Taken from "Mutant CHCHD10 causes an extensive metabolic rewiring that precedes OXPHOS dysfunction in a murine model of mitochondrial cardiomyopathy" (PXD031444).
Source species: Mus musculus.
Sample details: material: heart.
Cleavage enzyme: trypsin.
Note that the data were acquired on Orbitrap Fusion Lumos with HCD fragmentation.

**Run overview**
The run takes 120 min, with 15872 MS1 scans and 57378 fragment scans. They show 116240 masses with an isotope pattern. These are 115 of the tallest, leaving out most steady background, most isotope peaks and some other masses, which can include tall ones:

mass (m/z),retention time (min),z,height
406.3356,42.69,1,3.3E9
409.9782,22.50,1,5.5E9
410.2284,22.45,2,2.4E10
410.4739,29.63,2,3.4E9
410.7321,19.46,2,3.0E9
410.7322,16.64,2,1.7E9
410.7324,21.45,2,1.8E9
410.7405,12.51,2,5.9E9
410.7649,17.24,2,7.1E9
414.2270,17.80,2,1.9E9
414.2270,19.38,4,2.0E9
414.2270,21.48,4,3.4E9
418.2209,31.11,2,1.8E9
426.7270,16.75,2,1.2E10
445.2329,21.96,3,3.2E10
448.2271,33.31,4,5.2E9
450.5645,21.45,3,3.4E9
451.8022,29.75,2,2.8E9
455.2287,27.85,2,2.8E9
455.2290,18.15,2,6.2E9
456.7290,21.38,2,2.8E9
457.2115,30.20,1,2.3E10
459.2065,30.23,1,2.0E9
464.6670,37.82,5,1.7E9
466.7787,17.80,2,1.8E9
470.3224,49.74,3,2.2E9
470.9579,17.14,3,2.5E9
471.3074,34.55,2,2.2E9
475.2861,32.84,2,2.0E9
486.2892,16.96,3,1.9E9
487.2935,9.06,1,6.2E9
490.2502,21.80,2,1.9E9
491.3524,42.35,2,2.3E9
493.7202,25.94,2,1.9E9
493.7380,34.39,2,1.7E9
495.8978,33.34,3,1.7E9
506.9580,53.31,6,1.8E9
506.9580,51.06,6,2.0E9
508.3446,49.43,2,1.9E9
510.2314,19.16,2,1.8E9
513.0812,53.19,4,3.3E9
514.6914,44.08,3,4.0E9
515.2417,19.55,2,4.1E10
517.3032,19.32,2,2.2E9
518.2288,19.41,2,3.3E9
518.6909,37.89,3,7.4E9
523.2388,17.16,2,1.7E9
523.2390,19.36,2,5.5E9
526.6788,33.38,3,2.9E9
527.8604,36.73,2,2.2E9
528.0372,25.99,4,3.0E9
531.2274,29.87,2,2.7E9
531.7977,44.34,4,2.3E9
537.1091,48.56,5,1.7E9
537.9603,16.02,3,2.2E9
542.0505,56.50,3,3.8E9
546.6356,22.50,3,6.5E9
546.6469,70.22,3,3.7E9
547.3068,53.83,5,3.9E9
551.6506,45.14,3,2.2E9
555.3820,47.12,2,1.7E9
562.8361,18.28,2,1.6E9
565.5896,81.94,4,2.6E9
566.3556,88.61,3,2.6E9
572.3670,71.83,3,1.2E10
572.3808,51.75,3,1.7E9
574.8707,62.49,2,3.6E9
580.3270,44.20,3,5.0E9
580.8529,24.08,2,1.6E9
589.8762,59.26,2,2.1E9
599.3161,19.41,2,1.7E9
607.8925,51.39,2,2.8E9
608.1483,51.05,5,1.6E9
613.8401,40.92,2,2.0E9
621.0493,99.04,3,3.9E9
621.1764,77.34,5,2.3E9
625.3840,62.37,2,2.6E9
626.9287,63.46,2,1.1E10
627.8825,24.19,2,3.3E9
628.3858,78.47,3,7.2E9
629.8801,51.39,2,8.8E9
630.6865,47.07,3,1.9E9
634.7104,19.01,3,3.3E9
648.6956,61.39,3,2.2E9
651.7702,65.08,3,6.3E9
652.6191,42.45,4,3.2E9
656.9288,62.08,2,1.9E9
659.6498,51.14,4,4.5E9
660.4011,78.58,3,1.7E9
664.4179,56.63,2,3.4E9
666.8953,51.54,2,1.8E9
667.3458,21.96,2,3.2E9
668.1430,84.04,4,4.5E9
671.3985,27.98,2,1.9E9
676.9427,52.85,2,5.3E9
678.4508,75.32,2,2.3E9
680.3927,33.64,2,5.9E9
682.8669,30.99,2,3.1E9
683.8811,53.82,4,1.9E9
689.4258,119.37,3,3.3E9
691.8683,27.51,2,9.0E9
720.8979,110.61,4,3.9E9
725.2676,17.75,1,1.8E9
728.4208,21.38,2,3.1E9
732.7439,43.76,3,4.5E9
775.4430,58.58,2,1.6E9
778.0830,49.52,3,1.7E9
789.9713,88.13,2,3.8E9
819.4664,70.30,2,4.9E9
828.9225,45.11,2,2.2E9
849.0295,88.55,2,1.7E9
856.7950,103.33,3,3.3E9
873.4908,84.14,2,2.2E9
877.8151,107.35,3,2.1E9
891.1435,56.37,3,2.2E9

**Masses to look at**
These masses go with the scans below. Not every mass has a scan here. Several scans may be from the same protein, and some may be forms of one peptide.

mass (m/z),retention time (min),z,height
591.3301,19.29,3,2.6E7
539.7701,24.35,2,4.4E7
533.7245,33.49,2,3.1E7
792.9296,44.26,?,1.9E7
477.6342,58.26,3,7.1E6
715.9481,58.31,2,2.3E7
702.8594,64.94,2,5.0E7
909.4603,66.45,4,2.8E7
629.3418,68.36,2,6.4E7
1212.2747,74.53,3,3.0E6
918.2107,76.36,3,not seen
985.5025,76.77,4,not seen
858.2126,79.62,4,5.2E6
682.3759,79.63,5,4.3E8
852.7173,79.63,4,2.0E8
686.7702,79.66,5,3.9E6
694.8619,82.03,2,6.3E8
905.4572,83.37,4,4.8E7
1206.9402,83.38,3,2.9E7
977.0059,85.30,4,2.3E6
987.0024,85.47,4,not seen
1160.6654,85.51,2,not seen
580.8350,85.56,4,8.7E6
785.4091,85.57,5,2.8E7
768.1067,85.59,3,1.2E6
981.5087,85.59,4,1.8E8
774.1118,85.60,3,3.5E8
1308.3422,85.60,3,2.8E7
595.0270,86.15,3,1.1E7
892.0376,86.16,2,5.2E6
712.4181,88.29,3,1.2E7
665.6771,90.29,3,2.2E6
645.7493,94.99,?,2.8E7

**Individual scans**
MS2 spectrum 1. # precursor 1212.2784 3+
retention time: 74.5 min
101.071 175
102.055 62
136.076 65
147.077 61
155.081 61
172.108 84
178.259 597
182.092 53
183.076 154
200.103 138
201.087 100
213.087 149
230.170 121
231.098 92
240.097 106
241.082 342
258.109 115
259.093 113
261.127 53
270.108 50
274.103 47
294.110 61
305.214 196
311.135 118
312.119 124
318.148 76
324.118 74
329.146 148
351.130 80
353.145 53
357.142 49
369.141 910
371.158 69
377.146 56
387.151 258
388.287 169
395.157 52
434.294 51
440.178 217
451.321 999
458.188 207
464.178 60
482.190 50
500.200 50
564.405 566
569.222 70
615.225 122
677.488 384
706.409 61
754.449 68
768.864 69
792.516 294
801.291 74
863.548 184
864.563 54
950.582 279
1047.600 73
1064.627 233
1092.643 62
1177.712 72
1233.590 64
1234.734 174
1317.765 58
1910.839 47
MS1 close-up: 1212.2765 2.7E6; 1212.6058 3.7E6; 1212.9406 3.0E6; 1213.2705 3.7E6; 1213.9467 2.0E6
Matched peaks: 451.321 y1; 564.405 y2; 677.488 y3; 792.516 y4; 863.548 y5; 950.582 y6; 1064.627 y7; 1177.712 y8; 1234.734 y9; 259.093 b2; 387.151 b3; 458.188 b4; 434.294 y1-NH3; 1047.600 y7-NH3; 1317.765 y10-CH4SO; 241.082 b2-H2O; 369.141 b3-H2O; 440.178 b4-H2O; 569.222 b5-H2O; 102.055 a1; 231.098 a2; 172.108 internal QA-CO; 183.076 internal AE-H2O; 200.103 internal QA; 201.087 internal AE; 213.087 internal PD; 240.097 internal EQ-H2O; 258.109 internal EQ; 261.127 internal LM[+15.9949]; 270.108 internal PDG; 274.103 internal DGT; 311.135 internal EQA-H2O; 318.148 internal LM[+15.9949]G; 329.146 internal EQA; 371.158 internal PDGT; 500.200 internal PDGTE; 615.225 internal PDGTED; 706.409 internal ADK[+304.2071]S; 101.071 immonium Q; 136.076 immonium Y; 305.214 cleaved tag
Possible identities:
  EEQAEPDGTEDADK[+304.2071]SAYLM[+15.9949]GLNSADLLK[+304.2071] 0.80
  EEQAEP[+15.9949]DGTEDADK[+304.2071]SAYLMGLNSADLLK[+304.2071] 0.05
Too few site-determining ions to place the modification firmly.

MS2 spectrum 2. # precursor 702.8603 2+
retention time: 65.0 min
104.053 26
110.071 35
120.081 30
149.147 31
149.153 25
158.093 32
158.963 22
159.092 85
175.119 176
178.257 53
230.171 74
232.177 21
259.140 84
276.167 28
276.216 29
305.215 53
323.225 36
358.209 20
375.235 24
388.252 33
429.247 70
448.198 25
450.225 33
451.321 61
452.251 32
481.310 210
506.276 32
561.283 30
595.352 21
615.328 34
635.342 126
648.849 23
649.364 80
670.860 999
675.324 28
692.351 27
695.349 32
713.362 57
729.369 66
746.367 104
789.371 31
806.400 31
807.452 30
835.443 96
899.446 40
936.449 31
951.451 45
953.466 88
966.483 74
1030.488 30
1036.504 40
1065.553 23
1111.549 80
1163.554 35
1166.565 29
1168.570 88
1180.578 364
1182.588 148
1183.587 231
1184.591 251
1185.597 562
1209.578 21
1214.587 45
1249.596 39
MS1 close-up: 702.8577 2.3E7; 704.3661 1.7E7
Matched peaks: 175.119 y1; 276.167 y2; 375.235 y3; 506.276 y4; 692.351 y5; 806.400 y6; 953.466 y7; 452.251 b1; 713.362 b3; 899.446 b4; 1030.488 b5; 158.093 y1-NH3; 259.140 y2-NH3; 358.209 y3-NH3; 675.324 y5-NH3; 789.371 y6-NH3; 936.449 y7-NH3; 649.364 b3-CH4SO; 695.349 b3-H2O; 835.443 b4-CH4SO; 966.483 b5-CH4SO; 1065.553 b6-CH4SO; 1111.549 b6-H2O; 670.860 parent-CH4SO++; 104.053 immonium M; 120.081 immonium F; 159.092 immonium W; 305.215 cleaved tag
Possible identities:
  [+304.2071]-M[+15.9949]FNWMVTR 0.99

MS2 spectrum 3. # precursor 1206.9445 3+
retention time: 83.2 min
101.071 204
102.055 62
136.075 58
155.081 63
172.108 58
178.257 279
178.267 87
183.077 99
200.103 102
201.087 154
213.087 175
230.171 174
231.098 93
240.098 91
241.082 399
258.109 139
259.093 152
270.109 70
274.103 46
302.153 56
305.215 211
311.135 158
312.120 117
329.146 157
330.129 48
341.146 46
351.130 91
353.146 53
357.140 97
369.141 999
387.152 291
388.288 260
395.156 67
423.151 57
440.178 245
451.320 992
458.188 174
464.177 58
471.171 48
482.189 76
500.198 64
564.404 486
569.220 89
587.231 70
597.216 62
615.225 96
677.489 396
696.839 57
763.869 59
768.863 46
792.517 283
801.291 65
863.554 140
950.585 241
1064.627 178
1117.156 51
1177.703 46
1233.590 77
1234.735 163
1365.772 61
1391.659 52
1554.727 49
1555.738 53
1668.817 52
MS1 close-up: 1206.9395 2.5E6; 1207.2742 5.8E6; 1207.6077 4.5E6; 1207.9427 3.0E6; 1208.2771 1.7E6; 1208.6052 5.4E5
Matched peaks: 451.320 y1; 564.404 y2; 677.489 y3; 792.517 y4; 863.554 y5; 950.585 y6; 1064.627 y7; 1177.703 y8; 1234.735 y9; 1365.772 y10; 259.093 b2; 387.152 b3; 458.188 b4; 587.231 b5; 241.082 b2-H2O; 369.141 b3-H2O; 440.178 b4-H2O; 569.220 b5-H2O; 102.055 a1; 231.098 a2; 172.108 internal QA-CO; 183.077 internal AE-H2O; 200.103 internal QA; 201.087 internal AE; 213.087 internal PD; 240.098 internal EQ-H2O; 258.109 internal EQ; 270.109 internal PDG; 274.103 internal DGT; 302.153 internal LMG; 311.135 internal EQA-H2O; 329.146 internal EQA; 500.198 internal PDGTE; 615.225 internal PDGTED; 101.071 immonium Q; 136.075 immonium Y; 305.215 cleaved tag
Possible identities:
  EEQAEPDGTEDADK[+304.2071]SAYLMGLNSADLLK[+304.2071] 0.99

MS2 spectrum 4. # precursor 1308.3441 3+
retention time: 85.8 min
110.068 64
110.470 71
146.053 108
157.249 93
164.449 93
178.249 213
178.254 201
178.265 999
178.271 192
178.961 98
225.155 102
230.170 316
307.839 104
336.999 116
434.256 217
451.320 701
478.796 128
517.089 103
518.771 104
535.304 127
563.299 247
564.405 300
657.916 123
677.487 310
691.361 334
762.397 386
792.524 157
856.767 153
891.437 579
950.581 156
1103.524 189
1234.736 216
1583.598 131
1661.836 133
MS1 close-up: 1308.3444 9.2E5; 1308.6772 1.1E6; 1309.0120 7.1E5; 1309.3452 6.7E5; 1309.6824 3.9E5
Against scan 3, the neutral mass is about 304.20 Da heavier. The peaks in common include scan 3's y1, y2, y3, y4, y6 and y9. Moved by the same mass: that scan's b2 to 563.299, b3 to 691.361, b4 to 762.397, b5 to 891.437.
Matched peaks: 451.320 y1; 564.405 y2; 677.487 y3; 792.524 y4; 950.581 y6; 1234.736 y9; 434.256 b1; 563.299 b2; 691.361 b3; 762.397 b4; 891.437 b5; 1103.524 b7; 535.304 a2
Possible identities:
  [+304.2071]-EEQAEPDGTEDADK[+304.2071]SAYLMGLNSADLLK[+304.2071] 0.90

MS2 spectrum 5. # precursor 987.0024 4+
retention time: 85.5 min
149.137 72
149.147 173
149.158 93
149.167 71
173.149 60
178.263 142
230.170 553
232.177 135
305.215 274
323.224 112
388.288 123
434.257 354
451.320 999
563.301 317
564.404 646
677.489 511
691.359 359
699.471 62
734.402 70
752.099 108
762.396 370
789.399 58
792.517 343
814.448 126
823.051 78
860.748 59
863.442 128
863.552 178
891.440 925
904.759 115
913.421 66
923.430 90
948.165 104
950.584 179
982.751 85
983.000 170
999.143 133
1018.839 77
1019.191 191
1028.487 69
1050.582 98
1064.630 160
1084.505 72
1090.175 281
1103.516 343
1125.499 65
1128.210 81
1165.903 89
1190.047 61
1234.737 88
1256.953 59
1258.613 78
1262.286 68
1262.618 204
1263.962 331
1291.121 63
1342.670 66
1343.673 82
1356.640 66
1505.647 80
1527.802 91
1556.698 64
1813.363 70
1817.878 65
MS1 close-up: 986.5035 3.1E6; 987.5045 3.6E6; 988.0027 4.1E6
Against scan 4, this peptide measures about 21.97 Da heavier. Shared peaks include that scan's b5, b7, y1, y2, y3, y4, y6 and y9.
Matched peaks: 451.320 y1; 564.404 y2; 677.489 y3; 792.517 y4; 863.552 y5; 950.584 y6; 1064.630 y7; 1234.737 y9; 948.165 y21+++; 434.257 b1; 563.301 b2; 691.359 b3; 762.396 b4; 891.440 b5; 1103.516 b7; 1505.647 b11; 734.402 a4; 863.442 a5; 982.751 parent-NH3++++; 305.215 cleaved tag; 983.000 parent-NH3++++ isotope
Possible identities:
  [+304.2071]-EEQAEPDGTEDADK[+304.2071]SAYLMGLNSADLLK[+304.2071] with a sodium ion in place of a proton (+21.982 Da) (unlocalised) 0.90

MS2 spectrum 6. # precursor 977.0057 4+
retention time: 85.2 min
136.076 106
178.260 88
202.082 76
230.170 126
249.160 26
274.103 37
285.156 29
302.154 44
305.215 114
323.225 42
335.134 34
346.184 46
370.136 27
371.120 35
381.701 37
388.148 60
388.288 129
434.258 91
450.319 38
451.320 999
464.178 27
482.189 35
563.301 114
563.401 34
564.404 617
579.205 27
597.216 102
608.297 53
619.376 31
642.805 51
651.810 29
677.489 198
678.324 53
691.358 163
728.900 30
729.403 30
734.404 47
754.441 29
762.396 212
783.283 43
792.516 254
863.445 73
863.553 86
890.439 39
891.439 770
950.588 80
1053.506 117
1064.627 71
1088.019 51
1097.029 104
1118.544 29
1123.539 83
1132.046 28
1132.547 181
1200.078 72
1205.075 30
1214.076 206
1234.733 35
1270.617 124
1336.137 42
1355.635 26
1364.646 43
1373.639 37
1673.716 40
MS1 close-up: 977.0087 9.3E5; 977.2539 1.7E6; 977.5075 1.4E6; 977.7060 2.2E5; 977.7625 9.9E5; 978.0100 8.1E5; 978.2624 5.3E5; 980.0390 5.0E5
Matched peaks: 451.320 y1; 564.404 y2; 677.489 y3; 792.516 y4; 863.553 y5; 950.588 y6; 1064.627 y7; 1234.733 y9; 434.258 b1; 563.301 b2; 691.358 b3; 762.396 b4; 891.439 b5; 1673.716 b13; 1053.506 b14++; 1097.029 b15++; 1132.547 b16++; 1214.076 b17++; 1270.617 b18++; 1336.137 b19++; 1364.646 b20++; 1088.019 b15-H2O++; 1123.539 b16-H2O++; 1205.075 b17-H2O++; 1355.635 b20-H2O++; 734.404 a4; 863.445 a5; 202.082 internal NS; 274.103 internal DGT; 285.156 internal GLN; 302.154 internal LMG; 388.148 internal NSAD; 754.441 internal K[+304.2071]SAY; 136.076 immonium Y; 305.215 cleaved tag
Possible identities:
  [+304.2071]-EEQAEPDGTEDAD[-18.0106]K[+304.2071]SAYLMGLNSADLLK[+304.2071] 0.20
  [+304.2071]-EEQAEPD[-18.0106]GTEDADK[+304.2071]SAYLMGLNSADLLK[+304.2071] 0.20
  [+304.2071]-EEQAEPDGTED[-18.0106]ADK[+304.2071]SAYLMGLNSADLLK[+304.2071] 0.20
  [+304.2071]-EEQAEPDGT[-18.0106]EDADK[+304.2071]SAYLMGLNSADLLK[+304.2071] 0.15
Too few site-determining ions to place the modification firmly.

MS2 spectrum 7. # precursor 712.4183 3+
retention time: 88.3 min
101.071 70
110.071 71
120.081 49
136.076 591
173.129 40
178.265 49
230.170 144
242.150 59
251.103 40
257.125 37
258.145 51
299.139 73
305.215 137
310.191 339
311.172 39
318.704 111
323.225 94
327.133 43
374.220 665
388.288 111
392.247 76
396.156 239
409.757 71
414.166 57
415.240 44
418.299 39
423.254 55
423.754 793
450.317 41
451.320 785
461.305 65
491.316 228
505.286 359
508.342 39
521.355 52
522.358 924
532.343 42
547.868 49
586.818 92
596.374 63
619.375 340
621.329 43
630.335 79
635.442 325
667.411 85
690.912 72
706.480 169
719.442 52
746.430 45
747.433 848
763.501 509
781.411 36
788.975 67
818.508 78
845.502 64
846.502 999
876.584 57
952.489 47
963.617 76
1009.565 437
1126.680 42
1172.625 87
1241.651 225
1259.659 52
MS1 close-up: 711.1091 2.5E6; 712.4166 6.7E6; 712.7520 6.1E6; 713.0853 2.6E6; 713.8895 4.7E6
Matched peaks: 451.320 y1; 522.358 y2; 635.442 y3; 706.480 y4; 763.501 y5; 876.584 y6; 963.617 y7; 1126.680 y8; 392.247 b1; 491.316 b2; 619.375 b3; 747.433 b4; 846.502 b5; 1009.565 b6; 1172.625 b7; 1259.659 b8; 1241.651 b8-H2O; 719.442 a4; 818.508 a5; 242.150 internal IGA; 251.103 internal YS; 257.125 internal QQ; 258.145 internal SIG; 299.139 internal YY-CO; 327.133 internal YY; 396.156 internal YYS-H2O; 414.166 internal YYS; 101.071 immonium Q; 136.076 immonium Y; 305.215 cleaved tag
Possible identities:
  [+304.2071]-SVQQVYYSIGALAK[+304.2071] 0.99

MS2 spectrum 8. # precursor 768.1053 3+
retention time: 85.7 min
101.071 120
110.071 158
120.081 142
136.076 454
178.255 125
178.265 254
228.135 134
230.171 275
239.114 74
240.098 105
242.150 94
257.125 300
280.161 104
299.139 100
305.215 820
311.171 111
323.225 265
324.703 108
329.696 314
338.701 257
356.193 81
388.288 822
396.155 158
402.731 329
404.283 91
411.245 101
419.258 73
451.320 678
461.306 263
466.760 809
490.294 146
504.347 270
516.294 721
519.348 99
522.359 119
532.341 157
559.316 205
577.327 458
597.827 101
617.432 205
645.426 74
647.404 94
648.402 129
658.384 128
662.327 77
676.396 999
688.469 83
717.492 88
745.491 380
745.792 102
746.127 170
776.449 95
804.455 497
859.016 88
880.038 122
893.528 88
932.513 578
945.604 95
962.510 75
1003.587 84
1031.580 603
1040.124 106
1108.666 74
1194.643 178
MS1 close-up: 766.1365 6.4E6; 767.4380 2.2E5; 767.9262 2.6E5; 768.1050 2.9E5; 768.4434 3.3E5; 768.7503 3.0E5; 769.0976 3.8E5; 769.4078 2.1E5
Matched peaks: none
Possible identities: unassigned

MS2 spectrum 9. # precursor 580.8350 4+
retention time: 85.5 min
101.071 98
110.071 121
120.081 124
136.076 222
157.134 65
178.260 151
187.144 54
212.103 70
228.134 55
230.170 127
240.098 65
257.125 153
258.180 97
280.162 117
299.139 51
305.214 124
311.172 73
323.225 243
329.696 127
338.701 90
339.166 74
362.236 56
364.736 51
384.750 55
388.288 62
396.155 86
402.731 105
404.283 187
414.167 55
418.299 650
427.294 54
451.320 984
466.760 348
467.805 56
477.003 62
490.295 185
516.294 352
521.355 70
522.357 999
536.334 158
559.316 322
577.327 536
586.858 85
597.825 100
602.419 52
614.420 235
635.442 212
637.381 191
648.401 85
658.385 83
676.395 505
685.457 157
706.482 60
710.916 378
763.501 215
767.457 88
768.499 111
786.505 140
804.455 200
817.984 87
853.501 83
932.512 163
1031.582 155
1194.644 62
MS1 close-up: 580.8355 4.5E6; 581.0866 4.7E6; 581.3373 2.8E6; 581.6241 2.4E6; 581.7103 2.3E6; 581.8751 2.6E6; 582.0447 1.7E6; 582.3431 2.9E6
Against scan 7, the neutral mass is about 185.08 Da heavier. Shared peaks include scan 7's y1, y2, y3, y4 and y5. Shifted by that mass: scan 7's b1 to 577.327 (b3 here), b2 to 676.395 (b4 here), b3 to 804.455 (b5 here), b4 to 932.512 (b6 here), b5 to 1031.582 (b7 here).
Matched peaks: 451.320 y1; 522.357 y2; 635.442 y3; 706.482 y4; 763.501 y5; 362.236 b1; 490.295 b2; 577.327 b3; 676.395 b4; 804.455 b5; 932.512 b6; 1031.582 b7; 1194.644 b8; 559.316 b3-H2O; 658.385 b4-H2O; 648.401 a4; 228.134 internal VQ; 257.125 internal QQ; 396.155 internal YYS-H2O; 414.167 internal YYS; 101.071 immonium Q; 136.076 immonium Y; 305.214 cleaved tag
Possible identities:
  [+304.2071]-GQSVQQVYYSIGALAK[+304.2071] 0.99

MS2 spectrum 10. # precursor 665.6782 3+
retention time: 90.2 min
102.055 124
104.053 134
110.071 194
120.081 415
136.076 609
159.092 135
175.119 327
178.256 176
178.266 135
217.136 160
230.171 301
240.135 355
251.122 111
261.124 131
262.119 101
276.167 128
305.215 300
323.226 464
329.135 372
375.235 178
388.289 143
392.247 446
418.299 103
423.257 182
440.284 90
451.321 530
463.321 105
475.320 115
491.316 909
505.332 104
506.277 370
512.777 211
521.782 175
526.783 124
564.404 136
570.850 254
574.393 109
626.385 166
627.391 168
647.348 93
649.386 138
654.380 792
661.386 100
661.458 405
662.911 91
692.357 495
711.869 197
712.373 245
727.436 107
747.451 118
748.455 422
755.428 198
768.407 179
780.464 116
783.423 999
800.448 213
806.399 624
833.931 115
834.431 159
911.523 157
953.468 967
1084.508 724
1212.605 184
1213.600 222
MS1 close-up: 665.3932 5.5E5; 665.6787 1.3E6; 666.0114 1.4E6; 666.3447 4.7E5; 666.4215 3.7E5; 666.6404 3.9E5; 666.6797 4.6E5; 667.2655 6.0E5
Against scan 2, this peptide measures about 590.31 Da heavier. The peaks in common include that scan's y1, y2, y3, y4, y5, y6 and y7.
Matched peaks: 175.119 y1; 276.167 y2; 375.235 y3; 506.277 y4; 692.357 y5; 806.399 y6; 953.468 y7; 1084.508 y8; 911.523 b5; 521.782 b6++; 512.777 b6-H2O++; 102.055 immonium E; 104.053 immonium M; 120.081 immonium F; 136.076 immonium Y; 159.092 immonium W; 305.215 cleaved tag
Possible identities:
  SVYEK[+304.2071]MFNWMVTR 0.99

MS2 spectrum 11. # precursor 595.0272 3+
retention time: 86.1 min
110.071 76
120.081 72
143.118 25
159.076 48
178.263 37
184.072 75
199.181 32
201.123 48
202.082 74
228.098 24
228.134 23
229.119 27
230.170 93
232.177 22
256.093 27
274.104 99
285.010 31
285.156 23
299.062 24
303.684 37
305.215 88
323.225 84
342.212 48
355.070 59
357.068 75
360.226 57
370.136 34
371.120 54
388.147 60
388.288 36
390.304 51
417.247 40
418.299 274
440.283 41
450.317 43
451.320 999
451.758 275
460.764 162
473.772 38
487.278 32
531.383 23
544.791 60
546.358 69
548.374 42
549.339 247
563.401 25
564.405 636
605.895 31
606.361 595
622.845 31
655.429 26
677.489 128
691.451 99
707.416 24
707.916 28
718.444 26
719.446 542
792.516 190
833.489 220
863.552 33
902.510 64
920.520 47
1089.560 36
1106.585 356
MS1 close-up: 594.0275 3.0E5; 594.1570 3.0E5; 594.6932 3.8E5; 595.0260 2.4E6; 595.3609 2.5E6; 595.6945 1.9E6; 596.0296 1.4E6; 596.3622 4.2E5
Relative to scan 3, the neutral mass is about 1835.75 Da lighter. Shared peaks include that scan's y1, y2, y3, y4 and y5.
Matched peaks: 451.320 y1; 564.405 y2; 677.489 y3; 792.516 y4; 863.552 y5; 418.299 b1; 549.339 b2; 606.361 b3; 719.446 b4; 833.489 b5; 920.520 b6; 1106.585 b8; 902.510 b6-H2O; 1089.560 b8-NH3; 390.304 a1; 691.451 a4; 159.076 internal SA; 184.072 internal NS-H2O; 201.123 internal DL-CO; 202.082 internal NS; 228.134 internal LN; 229.119 internal DL; 256.093 internal SAD-H2O; 274.104 internal SAD; 285.156 internal GLN; 388.147 internal NSAD; 305.215 cleaved tag
Possible identities:
  [+304.2071]-LMGLNSADLLK[+304.2071] 0.99

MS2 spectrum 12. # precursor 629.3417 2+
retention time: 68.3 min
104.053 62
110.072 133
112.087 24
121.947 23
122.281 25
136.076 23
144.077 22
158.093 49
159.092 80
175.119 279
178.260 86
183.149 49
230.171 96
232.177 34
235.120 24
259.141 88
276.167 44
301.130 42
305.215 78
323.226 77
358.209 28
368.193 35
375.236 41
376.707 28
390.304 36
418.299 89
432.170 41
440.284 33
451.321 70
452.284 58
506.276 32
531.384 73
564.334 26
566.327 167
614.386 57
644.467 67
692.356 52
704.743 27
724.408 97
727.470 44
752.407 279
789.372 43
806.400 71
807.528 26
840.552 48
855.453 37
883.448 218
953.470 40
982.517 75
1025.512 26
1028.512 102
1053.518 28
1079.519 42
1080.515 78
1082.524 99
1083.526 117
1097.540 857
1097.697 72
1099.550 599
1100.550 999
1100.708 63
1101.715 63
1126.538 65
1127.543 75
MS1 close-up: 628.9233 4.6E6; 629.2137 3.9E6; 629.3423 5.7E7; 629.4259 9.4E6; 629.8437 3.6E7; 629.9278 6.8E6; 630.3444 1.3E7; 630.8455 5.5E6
Relative to scan 10, the neutral mass is about 737.34 Da lighter. Recurring here: scan 10's y1, y2, y3, y4, y5 and y6.
Matched peaks: 175.119 y1; 276.167 y2; 375.236 y3; 506.276 y4; 692.356 y5; 806.400 y6; 452.284 b1; 566.327 b2; 752.407 b3; 883.448 b4; 982.517 b5; 158.093 y1-NH3; 259.141 y2-NH3; 358.209 y3-NH3; 789.372 y6-NH3; 724.408 a3; 855.453 a4; 432.170 internal NWM; 104.053 immonium M; 112.087 immonium R-NH3; 159.092 immonium W; 305.215 cleaved tag
Possible identities:
  [+304.2071]-FNWMVTR 0.99

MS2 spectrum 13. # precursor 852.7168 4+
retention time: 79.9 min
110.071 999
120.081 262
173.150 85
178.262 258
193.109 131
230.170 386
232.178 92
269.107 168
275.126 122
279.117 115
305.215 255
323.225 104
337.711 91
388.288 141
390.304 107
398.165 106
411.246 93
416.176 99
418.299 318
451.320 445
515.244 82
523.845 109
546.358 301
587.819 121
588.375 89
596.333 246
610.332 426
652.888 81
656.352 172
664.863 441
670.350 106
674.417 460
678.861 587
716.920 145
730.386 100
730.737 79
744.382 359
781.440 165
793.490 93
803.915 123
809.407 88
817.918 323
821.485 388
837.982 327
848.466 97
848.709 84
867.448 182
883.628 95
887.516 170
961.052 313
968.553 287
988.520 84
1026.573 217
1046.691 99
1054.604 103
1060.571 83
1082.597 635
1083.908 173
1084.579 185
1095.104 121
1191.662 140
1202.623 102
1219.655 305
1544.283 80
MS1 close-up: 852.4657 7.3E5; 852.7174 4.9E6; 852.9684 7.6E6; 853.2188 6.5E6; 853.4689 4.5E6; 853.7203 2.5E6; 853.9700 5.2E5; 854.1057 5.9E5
Matched peaks: 451.320 y1; 883.628 y2; 1046.691 y3; 523.845 y3++; 652.888 y5++; 716.920 y6++; 781.440 y7++; 837.982 y8++; 887.516 y9++; 961.052 y10++; 1026.573 y11++; 1095.104 y12++; 418.299 b1; 546.358 b2; 674.417 b3; 821.485 b4; 968.553 b5; 1082.597 b6; 1219.655 b7; 610.332 b7++; 678.861 b8++; 744.382 b9++; 817.918 b10++; 867.448 b11++; 988.520 b13++; 1202.623 b7-NH3; 670.350 b8-NH3++; 809.407 b10-NH3++; 390.304 a1; 793.490 a4; 1054.604 a6; 1191.662 a7; 848.466 parent-NH3++++; 269.107 internal HM; 275.126 internal HH; 279.117 internal MF; 416.176 internal HMF; 515.244 internal HMFV; 110.071 immonium H; 120.081 immonium F; 305.215 cleaved tag; 848.709 parent-NH3++++ isotope
Possible identities:
  [+304.2071]-LQQFFNHHMFVLEQEEYK[+304.2071]K[+304.2071] 0.99

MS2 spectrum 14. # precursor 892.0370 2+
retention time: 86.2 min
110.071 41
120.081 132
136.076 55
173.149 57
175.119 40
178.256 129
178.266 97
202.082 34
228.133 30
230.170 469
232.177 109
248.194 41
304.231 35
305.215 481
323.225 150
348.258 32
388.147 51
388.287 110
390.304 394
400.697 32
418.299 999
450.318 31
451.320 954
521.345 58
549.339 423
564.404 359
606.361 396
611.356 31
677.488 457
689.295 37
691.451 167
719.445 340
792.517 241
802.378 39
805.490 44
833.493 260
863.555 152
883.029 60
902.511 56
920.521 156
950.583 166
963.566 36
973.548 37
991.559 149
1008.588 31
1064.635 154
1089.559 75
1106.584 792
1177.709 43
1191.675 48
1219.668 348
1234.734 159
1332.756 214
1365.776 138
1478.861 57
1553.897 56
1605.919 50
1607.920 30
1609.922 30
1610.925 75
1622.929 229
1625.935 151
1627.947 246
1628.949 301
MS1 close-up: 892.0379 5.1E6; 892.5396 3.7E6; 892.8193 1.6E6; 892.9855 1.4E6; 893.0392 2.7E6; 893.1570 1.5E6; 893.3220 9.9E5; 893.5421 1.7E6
The same neutral mass as scan 11, at another charge and at about the same time. The peaks in common include scan 11's b5, b6, b8, y1, y2, y3, y4 and y5.
Matched peaks: 451.320 y1; 564.404 y2; 677.488 y3; 792.517 y4; 863.555 y5; 950.583 y6; 1064.635 y7; 1177.709 y8; 1234.734 y9; 1365.776 y10; 418.299 b1; 549.339 b2; 606.361 b3; 719.445 b4; 833.493 b5; 920.521 b6; 991.559 b7; 1106.584 b8; 1219.668 b9; 1332.756 b10; 902.511 b6-H2O; 973.548 b7-H2O; 1089.559 b8-NH3; 390.304 a1; 521.345 a2; 691.451 a4; 805.490 a5; 963.566 a7; 1191.675 a9; 883.029 parent-H2O++; 202.082 internal NS; 228.133 internal LN; 388.147 internal NSAD; 305.215 cleaved tag
Possible identities:
  [+304.2071]-LMGLNSADLLK[+304.2071] 0.99

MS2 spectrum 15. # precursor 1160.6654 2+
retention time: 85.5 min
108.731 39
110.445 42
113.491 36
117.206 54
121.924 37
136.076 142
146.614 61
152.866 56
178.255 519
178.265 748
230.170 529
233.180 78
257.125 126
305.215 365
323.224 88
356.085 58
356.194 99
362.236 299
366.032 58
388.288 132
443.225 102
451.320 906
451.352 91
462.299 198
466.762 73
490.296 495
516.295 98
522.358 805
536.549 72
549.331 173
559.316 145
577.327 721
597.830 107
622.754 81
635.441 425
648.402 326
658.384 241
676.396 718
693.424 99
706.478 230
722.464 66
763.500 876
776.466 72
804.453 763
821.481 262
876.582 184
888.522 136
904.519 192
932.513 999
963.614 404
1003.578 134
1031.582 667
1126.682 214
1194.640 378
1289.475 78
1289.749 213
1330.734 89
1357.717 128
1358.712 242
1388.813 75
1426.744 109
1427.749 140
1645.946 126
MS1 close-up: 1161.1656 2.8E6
Same neutral mass as scan 9, at another charge and at about the same time. Shared peaks include that scan's b6, b7, b8, y1, y2, y3, y4 and y5.
Matched peaks: 451.320 y1; 522.358 y2; 635.441 y3; 706.478 y4; 763.500 y5; 876.582 y6; 963.614 y7; 1126.682 y8; 1289.749 y9; 1388.813 y10; 362.236 b1; 490.296 b2; 577.327 b3; 676.396 b4; 804.453 b5; 932.513 b6; 1031.582 b7; 1194.640 b8; 1357.717 b9; 559.316 b3-H2O; 658.384 b4-H2O; 1426.744 b10-H2O; 462.299 a2; 549.331 a3; 648.402 a4; 904.519 a6; 257.125 internal QQ; 356.194 internal VQQ; 443.225 internal QSVQ; 136.076 immonium Y; 305.215 cleaved tag; 1427.749 b10-H2O isotope
Possible identities:
  [+304.2071]-GQSVQQVYYSIGALAK[+304.2071] 0.99

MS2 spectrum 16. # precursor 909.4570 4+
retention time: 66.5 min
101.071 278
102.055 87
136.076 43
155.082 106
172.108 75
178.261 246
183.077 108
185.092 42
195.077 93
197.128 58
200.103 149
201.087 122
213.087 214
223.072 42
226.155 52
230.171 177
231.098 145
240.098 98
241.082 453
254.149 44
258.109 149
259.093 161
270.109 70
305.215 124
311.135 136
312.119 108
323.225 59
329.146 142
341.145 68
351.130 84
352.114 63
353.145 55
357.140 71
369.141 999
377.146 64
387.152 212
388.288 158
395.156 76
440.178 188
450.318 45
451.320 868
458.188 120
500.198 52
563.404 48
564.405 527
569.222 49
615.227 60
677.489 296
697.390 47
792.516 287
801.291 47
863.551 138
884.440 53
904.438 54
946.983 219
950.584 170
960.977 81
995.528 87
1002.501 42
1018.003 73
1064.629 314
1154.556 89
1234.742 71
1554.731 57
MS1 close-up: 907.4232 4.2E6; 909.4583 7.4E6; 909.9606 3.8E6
Relative to scan 3, this peptide measures about 15.99 Da heavier. The peaks in common include scan 3's y1, y2, y3, y4, y5, y6, y7 and y9.
Matched peaks: 451.320 y1; 564.405 y2; 677.489 y3; 792.516 y4; 863.551 y5; 950.584 y6; 1064.629 y7; 1234.742 y9; 259.093 b2; 387.152 b3; 458.188 b4; 241.082 b2-H2O; 369.141 b3-H2O; 440.178 b4-H2O; 569.222 b5-H2O; 102.055 a1; 231.098 a2; 172.108 internal QA-CO; 183.077 internal AE-H2O; 185.092 internal PD-CO; 200.103 internal QA; 201.087 internal AE; 213.087 internal PD; 240.098 internal EQ-H2O; 258.109 internal EQ; 270.109 internal PDG; 311.135 internal EQA-H2O; 329.146 internal EQA; 500.198 internal PDGTE; 615.227 internal PDGTED; 101.071 immonium Q; 136.076 immonium Y; 305.215 cleaved tag
Possible identities:
  EEQAEPDGTEDADK[+304.2071]SAYLM[+15.9949]GLNSADLLK[+304.2071] 0.75
  EEQAEP[+15.9949]DGTEDADK[+304.2071]SAYLMGLNSADLLK[+304.2071] 0.15
Too few site-determining ions to place the modification firmly.

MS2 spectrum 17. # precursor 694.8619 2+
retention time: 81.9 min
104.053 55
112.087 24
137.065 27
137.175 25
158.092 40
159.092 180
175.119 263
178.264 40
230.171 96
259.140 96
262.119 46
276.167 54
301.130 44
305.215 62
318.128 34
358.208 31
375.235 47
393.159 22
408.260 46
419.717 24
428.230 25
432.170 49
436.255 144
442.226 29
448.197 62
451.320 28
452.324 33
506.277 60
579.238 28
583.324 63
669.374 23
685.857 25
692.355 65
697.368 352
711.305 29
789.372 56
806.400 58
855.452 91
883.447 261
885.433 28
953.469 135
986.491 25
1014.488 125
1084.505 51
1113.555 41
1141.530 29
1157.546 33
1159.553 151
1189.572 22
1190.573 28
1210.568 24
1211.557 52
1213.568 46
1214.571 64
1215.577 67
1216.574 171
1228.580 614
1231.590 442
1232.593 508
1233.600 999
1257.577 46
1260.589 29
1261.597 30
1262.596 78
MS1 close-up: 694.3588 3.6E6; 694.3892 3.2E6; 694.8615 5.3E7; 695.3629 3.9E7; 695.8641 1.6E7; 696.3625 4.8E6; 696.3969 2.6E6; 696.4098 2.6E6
Relative to scan 2, the neutral mass is about 16.00 Da lighter. Shared peaks include that scan's y1, y2, y3, y4, y5, y6 and y7. Moved by the same mass: scan 2's b1 to 436.255, b3 to 697.368, b4 to 883.447, b5 to 1014.488.
Matched peaks: 175.119 y1; 276.167 y2; 375.235 y3; 506.277 y4; 692.355 y5; 806.400 y6; 953.469 y7; 436.255 b1; 583.324 b2; 697.368 b3; 883.447 b4; 1014.488 b5; 1113.555 b6; 158.092 y1-NH3; 259.140 y2-NH3; 358.208 y3-NH3; 789.372 y6-NH3; 408.260 a1; 669.374 a3; 855.452 a4; 986.491 a5; 685.857 parent-H2O++; 432.170 internal NWM; 448.197 internal FNW; 579.238 internal FNWM; 104.053 immonium M; 112.087 immonium R-NH3; 159.092 immonium W; 305.215 cleaved tag
Possible identities:
  [+304.2071]-MFNWMVTR 0.99

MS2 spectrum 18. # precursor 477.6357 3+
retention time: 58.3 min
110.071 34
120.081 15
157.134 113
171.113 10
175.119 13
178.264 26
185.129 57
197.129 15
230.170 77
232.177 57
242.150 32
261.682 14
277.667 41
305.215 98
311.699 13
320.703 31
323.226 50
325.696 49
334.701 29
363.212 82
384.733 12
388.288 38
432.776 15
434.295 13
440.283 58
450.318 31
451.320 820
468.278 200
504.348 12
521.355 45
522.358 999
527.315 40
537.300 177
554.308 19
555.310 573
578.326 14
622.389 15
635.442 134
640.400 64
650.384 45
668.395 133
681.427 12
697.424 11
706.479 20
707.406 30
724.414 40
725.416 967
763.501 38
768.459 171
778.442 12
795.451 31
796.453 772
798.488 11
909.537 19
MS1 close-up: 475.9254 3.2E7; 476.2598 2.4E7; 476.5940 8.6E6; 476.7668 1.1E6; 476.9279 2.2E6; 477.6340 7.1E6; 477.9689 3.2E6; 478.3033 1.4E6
Relative to scan 7, this peptide measures about 704.35 Da lighter. Shared peaks include that scan's y1, y2, y3, y4 and y5. Moved by the same mass: that scan's b7 to 468.278 (b1 here), b8 to 555.310 (b2 here).
Matched peaks: 451.320 y1; 522.358 y2; 261.682 y2++; 635.442 y3; 706.479 y4; 763.501 y5; 468.278 b1; 555.310 b2; 668.395 b3; 725.416 b4; 796.453 b5; 909.537 b6; 434.295 y1-NH3; 504.348 y2-H2O; 537.300 b2-H2O; 650.384 b3-H2O; 707.406 b4-H2O; 778.442 b5-H2O; 440.283 a1; 527.315 a2; 640.400 a3; 697.424 a4; 768.459 a5; 157.134 internal AL-CO; 171.113 internal IG; 185.129 internal AL; 242.150 internal IGA; 305.215 cleaved tag
Possible identities:
  [+304.2071]-YSIGALAK[+304.2071] 0.99

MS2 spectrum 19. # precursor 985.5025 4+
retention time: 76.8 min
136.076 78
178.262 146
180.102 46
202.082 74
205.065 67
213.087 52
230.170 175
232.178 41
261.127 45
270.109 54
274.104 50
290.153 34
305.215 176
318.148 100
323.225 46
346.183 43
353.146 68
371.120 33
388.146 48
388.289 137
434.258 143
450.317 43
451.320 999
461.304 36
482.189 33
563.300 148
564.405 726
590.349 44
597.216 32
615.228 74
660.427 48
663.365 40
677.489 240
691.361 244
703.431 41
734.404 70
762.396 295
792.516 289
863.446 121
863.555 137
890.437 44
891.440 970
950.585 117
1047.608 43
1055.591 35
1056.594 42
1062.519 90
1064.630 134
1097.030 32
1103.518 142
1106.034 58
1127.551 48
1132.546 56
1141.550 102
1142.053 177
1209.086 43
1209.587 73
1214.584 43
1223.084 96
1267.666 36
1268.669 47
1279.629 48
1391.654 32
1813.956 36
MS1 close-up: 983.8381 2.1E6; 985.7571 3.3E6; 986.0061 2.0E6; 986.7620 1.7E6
Compared with scan 4, this peptide measures about 15.97 Da heavier. The peaks in common include scan 4's b4, b5, b7, y1, y2, y3, y4 and y6.
Matched peaks: 451.320 y1; 564.405 y2; 677.489 y3; 792.516 y4; 863.555 y5; 950.585 y6; 1064.630 y7; 434.258 b1; 563.300 b2; 691.361 b3; 762.396 b4; 891.440 b5; 1103.518 b7; 1062.519 b14++; 1106.034 b15++; 1141.550 b16++; 1223.084 b17++; 1279.629 b18++; 1047.608 y7-NH3; 1097.030 b15-H2O++; 1132.546 b16-H2O++; 663.365 a3; 734.404 a4; 863.446 a5; 202.082 internal NS; 205.065 internal M[+15.9949]G; 213.087 internal PD; 261.127 internal LM[+15.9949]; 270.109 internal PDG; 274.104 internal DGT; 318.148 internal LM[+15.9949]G; 388.146 internal NSAD; 615.228 internal PDGTED; 136.076 immonium Y; 305.215 cleaved tag; 1142.053 b16++ isotope
Possible identities:
  [+304.2071]-EEQAEPDGTEDADK[+304.2071]SAYLM[+15.9949]GLNSADLLK[+304.2071] 0.90
Further peaks fit a co-eluting peptide: [+304.2071]-GVELPDTPQGLIAEAR/2 at m/z 985.55, with 461.304 b2; 590.349 b3; 703.431 b4; 1055.591 y10; 1267.666 y12

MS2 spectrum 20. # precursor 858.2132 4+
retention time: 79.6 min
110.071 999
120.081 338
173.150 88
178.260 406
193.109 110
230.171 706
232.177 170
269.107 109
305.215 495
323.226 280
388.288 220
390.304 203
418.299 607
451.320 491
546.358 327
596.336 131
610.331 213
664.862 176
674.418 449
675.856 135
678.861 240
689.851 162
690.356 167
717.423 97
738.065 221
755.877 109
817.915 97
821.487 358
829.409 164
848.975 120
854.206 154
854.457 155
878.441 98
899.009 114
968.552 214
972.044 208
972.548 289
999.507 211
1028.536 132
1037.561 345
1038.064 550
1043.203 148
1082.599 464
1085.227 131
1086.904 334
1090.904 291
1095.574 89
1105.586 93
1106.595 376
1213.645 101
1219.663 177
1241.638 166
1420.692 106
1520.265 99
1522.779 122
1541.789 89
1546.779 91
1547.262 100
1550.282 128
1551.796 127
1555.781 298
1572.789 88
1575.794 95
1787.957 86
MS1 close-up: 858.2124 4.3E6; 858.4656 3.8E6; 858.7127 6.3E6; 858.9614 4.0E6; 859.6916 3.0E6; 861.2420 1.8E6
Against scan 13, this peptide measures about 21.99 Da heavier. The peaks in common include that scan's b4, b5, b6, b7, b7++, b8++, b10++ and y1. Moved by the same mass, divided by the ion's charge: scan 13's b13++ to 999.507, y8++ to 848.975, y10++ to 972.044, y11++ to 1037.561.
Matched peaks: 451.320 y1; 848.975 y8++; 972.044 y10++; 1037.561 y11++; 418.299 b1; 546.358 b2; 674.418 b3; 821.487 b4; 968.552 b5; 1082.599 b6; 1219.663 b7; 610.331 b7++; 678.861 b8++; 817.915 b10++; 999.507 b13++; 390.304 a1; 269.107 internal HM; 854.457 internal EEYK[+304.2071]; 110.071 immonium H; 120.081 immonium F; 305.215 cleaved tag; 972.548 y10++ isotope; 1038.064 y11++ isotope
Possible identities:
  [+304.2071]-LQQFFNHHMFVLEQEEYK[+304.2071]K[+304.2071] and a sodium ion in place of a proton (+21.982 Da), position not fixed by the fragments 0.90

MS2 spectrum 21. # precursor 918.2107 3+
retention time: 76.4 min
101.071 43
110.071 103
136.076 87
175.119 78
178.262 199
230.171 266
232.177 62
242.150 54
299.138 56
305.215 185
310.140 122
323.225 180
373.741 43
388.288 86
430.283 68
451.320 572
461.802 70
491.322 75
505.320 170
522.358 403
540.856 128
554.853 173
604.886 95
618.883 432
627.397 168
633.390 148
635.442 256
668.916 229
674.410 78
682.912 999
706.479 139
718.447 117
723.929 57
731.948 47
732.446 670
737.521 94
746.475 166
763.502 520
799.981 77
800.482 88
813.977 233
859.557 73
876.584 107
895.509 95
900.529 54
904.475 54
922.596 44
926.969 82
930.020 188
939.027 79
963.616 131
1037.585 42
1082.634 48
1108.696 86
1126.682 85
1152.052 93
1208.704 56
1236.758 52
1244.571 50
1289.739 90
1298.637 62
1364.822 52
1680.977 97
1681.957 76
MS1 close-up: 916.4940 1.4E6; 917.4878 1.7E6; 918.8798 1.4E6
Against scan 15, this peptide measures about 432.29 Da heavier. Shared peaks include that scan's y2, y3, y4, y5, y6, y7, y8 and y9. Moved by the same mass: that scan's b2 to 922.596 (b3 here), b4 to 1108.696 (b5 here), b5 to 1236.758 (b6 here), b6 to 1364.822 (b7 here).
Matched peaks: 451.320 y1; 522.358 y2; 635.442 y3; 706.479 y4; 763.502 y5; 876.584 y6; 963.616 y7; 1126.682 y8; 1289.739 y9; 737.521 b1; 922.596 b3; 461.802 b3++; 505.320 b4++; 1108.696 b5; 554.853 b5++; 1236.758 b6; 618.883 b6++; 1364.822 b7; 682.912 b7++; 732.446 b8++; 813.977 b9++; 895.509 b10++; 939.027 b11++; 746.475 y5-NH3; 373.741 y5-NH3++; 859.557 y6-NH3; 430.283 y6-NH3++; 723.929 b8-NH3++; 930.020 b11-H2O++; 242.150 internal IGA; 101.071 immonium Q; 136.076 immonium Y; 305.215 cleaved tag
Possible identities:
  [+304.2071]-K[+304.2071]GQSVQQVYYSIGALAK[+304.2071] 0.99

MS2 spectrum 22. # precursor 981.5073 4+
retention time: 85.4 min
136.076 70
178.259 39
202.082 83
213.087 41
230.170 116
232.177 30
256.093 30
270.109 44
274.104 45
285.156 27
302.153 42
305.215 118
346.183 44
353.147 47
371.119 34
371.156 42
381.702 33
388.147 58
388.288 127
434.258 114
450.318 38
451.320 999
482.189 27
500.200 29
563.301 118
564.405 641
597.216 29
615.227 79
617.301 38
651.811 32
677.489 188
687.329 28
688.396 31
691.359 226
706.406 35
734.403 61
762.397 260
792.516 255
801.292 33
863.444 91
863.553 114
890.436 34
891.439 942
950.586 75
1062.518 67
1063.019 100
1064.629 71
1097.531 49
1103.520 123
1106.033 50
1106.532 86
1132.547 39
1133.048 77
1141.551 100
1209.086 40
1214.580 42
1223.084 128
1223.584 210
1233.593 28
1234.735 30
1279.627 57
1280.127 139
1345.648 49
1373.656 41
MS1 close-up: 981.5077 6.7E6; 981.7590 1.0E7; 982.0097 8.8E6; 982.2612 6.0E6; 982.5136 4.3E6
The same neutral mass as scan 4, in a different charge state and at about the same time. Shared peaks include that scan's b5, b7, y1, y2, y3, y4, y6 and y9.
Matched peaks: 451.320 y1; 564.405 y2; 677.489 y3; 792.516 y4; 863.553 y5; 950.586 y6; 1064.629 y7; 1234.735 y9; 434.258 b1; 563.301 b2; 691.359 b3; 762.397 b4; 891.439 b5; 1103.520 b7; 1062.518 b14++; 1106.033 b15++; 1141.551 b16++; 1223.084 b17++; 1279.627 b18++; 1373.656 b20++; 1132.547 b16-H2O++; 1133.048 b16-NH3++; 1214.580 b17-NH3++; 734.403 a4; 863.444 a5; 202.082 internal NS; 213.087 internal PD; 256.093 internal DGT-H2O; 270.109 internal PDG; 274.104 internal DGT; 285.156 internal GLN; 302.153 internal LMG; 371.156 internal PDGT; 388.147 internal NSAD; 500.200 internal PDGTE; 615.227 internal PDGTED; 706.406 internal ADK[+304.2071]S; 136.076 immonium Y; 305.215 cleaved tag; 1063.019 b14++ isotope; 1106.532 b15++ isotope; 1223.584 b17++ isotope; 1280.127 b18++ isotope
Possible identities:
  [+304.2071]-EEQAEPDGTEDADK[+304.2071]SAYLMGLNSADLLK[+304.2071] 0.99

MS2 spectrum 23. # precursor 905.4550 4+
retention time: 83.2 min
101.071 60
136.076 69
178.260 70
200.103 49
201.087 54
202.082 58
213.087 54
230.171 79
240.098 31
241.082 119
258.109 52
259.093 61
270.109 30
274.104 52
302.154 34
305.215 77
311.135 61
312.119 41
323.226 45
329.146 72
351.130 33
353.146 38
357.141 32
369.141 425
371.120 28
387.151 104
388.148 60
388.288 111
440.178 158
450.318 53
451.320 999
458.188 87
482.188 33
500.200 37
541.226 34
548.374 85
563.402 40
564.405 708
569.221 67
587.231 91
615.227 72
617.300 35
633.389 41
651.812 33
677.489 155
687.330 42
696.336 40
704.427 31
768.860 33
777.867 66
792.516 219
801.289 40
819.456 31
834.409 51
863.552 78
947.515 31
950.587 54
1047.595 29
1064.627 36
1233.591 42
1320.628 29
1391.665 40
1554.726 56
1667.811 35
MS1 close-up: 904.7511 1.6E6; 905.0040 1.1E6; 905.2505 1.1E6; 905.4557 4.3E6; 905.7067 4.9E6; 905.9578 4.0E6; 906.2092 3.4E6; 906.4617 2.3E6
The same neutral mass as scan 3, at another charge and at about the same time. Recurring here: scan 3's b5, y1, y2, y3, y4, y5, y6 and y7.
Matched peaks: 451.320 y1; 564.405 y2; 677.489 y3; 792.516 y4; 863.552 y5; 950.587 y6; 1064.627 y7; 259.093 b2; 387.151 b3; 458.188 b4; 587.231 b5; 1047.595 y7-NH3; 241.082 b2-H2O; 369.141 b3-H2O; 440.178 b4-H2O; 569.221 b5-H2O; 200.103 internal QA; 201.087 internal AE; 202.082 internal NS; 213.087 internal PD; 240.098 internal EQ-H2O; 258.109 internal EQ; 270.109 internal PDG; 274.104 internal DGT; 302.154 internal LMG; 311.135 internal EQA-H2O; 329.146 internal EQA; 388.148 internal NSAD; 500.200 internal PDGTE; 615.227 internal PDGTED; 101.071 immonium Q; 136.076 immonium Y; 305.215 cleaved tag
Possible identities:
  EEQAEPDGTEDADK[+304.2071]SAYLMGLNSADLLK[+304.2071] 0.90

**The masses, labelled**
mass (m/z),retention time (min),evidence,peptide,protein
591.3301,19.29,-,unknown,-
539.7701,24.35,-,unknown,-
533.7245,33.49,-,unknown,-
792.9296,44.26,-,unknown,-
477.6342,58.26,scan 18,[+304.2071]-YSIGALAK[+304.2071],Myh6
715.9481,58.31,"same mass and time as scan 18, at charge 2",[+304.2071]-YSIGALAK[+304.2071],Myh6
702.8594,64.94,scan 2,[+304.2071]-M[+15.9949]FNWMVTR,Myh6 (or a close relative)
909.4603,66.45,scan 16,EEQAEPDGTEDADK[+304.2071]SAYLM[+15.9949]GLNSADLLK[+304.2071] (site uncertain),Myh6
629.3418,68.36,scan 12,[+304.2071]-FNWMVTR,Myh6 (or a close relative)
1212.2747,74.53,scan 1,EEQAEPDGTEDADK[+304.2071]SAYLM[+15.9949]GLNSADLLK[+304.2071] (site uncertain),Myh6
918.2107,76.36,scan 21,[+304.2071]-K[+304.2071]GQSVQQVYYSIGALAK[+304.2071],Myh6
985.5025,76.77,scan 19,[+304.2071]-EEQAEPDGTEDADK[+304.2071]SAYLM[+15.9949]GLNSADLLK[+304.2071],Myh6
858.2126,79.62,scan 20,"[+304.2071]-LQQFFNHHMFVLEQEEYK[+304.2071]K[+304.2071] and a sodium ion in place of a proton (+21.982 Da), position not fixed by the fragments",Myh6 (or a close relative)
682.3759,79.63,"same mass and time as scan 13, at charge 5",[+304.2071]-LQQFFNHHMFVLEQEEYK[+304.2071]K[+304.2071],Myh6 (or a close relative)
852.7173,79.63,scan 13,[+304.2071]-LQQFFNHHMFVLEQEEYK[+304.2071]K[+304.2071],Myh6 (or a close relative)
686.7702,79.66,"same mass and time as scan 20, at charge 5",[+304.2071]-LQQFFNHHMFVLEQEEYK[+304.2071]K[+304.2071] with a sodium ion in place of a proton (+21.982 Da) (unlocalised),Myh6 (or a close relative)
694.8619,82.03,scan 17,[+304.2071]-MFNWMVTR,Myh6 (or a close relative)
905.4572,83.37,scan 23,EEQAEPDGTEDADK[+304.2071]SAYLMGLNSADLLK[+304.2071],Myh6
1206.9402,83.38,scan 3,EEQAEPDGTEDADK[+304.2071]SAYLMGLNSADLLK[+304.2071],Myh6
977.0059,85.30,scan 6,[+304.2071]-EEQAEPDGTEDAD[-18.0106]K[+304.2071]SAYLMGLNSADLLK[+304.2071] (only a guess),"Myh6, if the peptide is right"
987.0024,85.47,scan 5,[+304.2071]-EEQAEPDGTEDADK[+304.2071]SAYLMGLNSADLLK[+304.2071] + a sodium ion in place of a proton (+21.982 Da) (site open),Myh6
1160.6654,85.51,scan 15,[+304.2071]-GQSVQQVYYSIGALAK[+304.2071],Myh6
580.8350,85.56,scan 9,[+304.2071]-GQSVQQVYYSIGALAK[+304.2071],Myh6
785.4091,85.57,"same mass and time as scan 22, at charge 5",[+304.2071]-EEQAEPDGTEDADK[+304.2071]SAYLMGLNSADLLK[+304.2071],Myh6
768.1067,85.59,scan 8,unknown,-
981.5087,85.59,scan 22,[+304.2071]-EEQAEPDGTEDADK[+304.2071]SAYLMGLNSADLLK[+304.2071],Myh6
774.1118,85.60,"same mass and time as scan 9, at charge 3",[+304.2071]-GQSVQQVYYSIGALAK[+304.2071],Myh6
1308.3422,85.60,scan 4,[+304.2071]-EEQAEPDGTEDADK[+304.2071]SAYLMGLNSADLLK[+304.2071],Myh6
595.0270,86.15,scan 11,[+304.2071]-LMGLNSADLLK[+304.2071],Myh6 (or a close relative)
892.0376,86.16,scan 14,[+304.2071]-LMGLNSADLLK[+304.2071],Myh6 (or a close relative)
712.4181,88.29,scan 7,[+304.2071]-SVQQVYYSIGALAK[+304.2071],Myh6
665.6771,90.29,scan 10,SVYEK[+304.2071]MFNWMVTR,Myh6 (or a close relative)
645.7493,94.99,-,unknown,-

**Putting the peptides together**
- Scans 1, 2, 3, 4, 5, 7, 9, 10, 11, 12, 13, 14, 15, 16, 17, 18, 19, 20, 21, 22 and 23: 10 peptides of Myosin-6 (Myh6, Q02566). These scans cover residues 371-398, 414-443 and 486-504 of its 1938 residues. 5 of the peptides could also come from a close relative. Scan 6 may belong here too.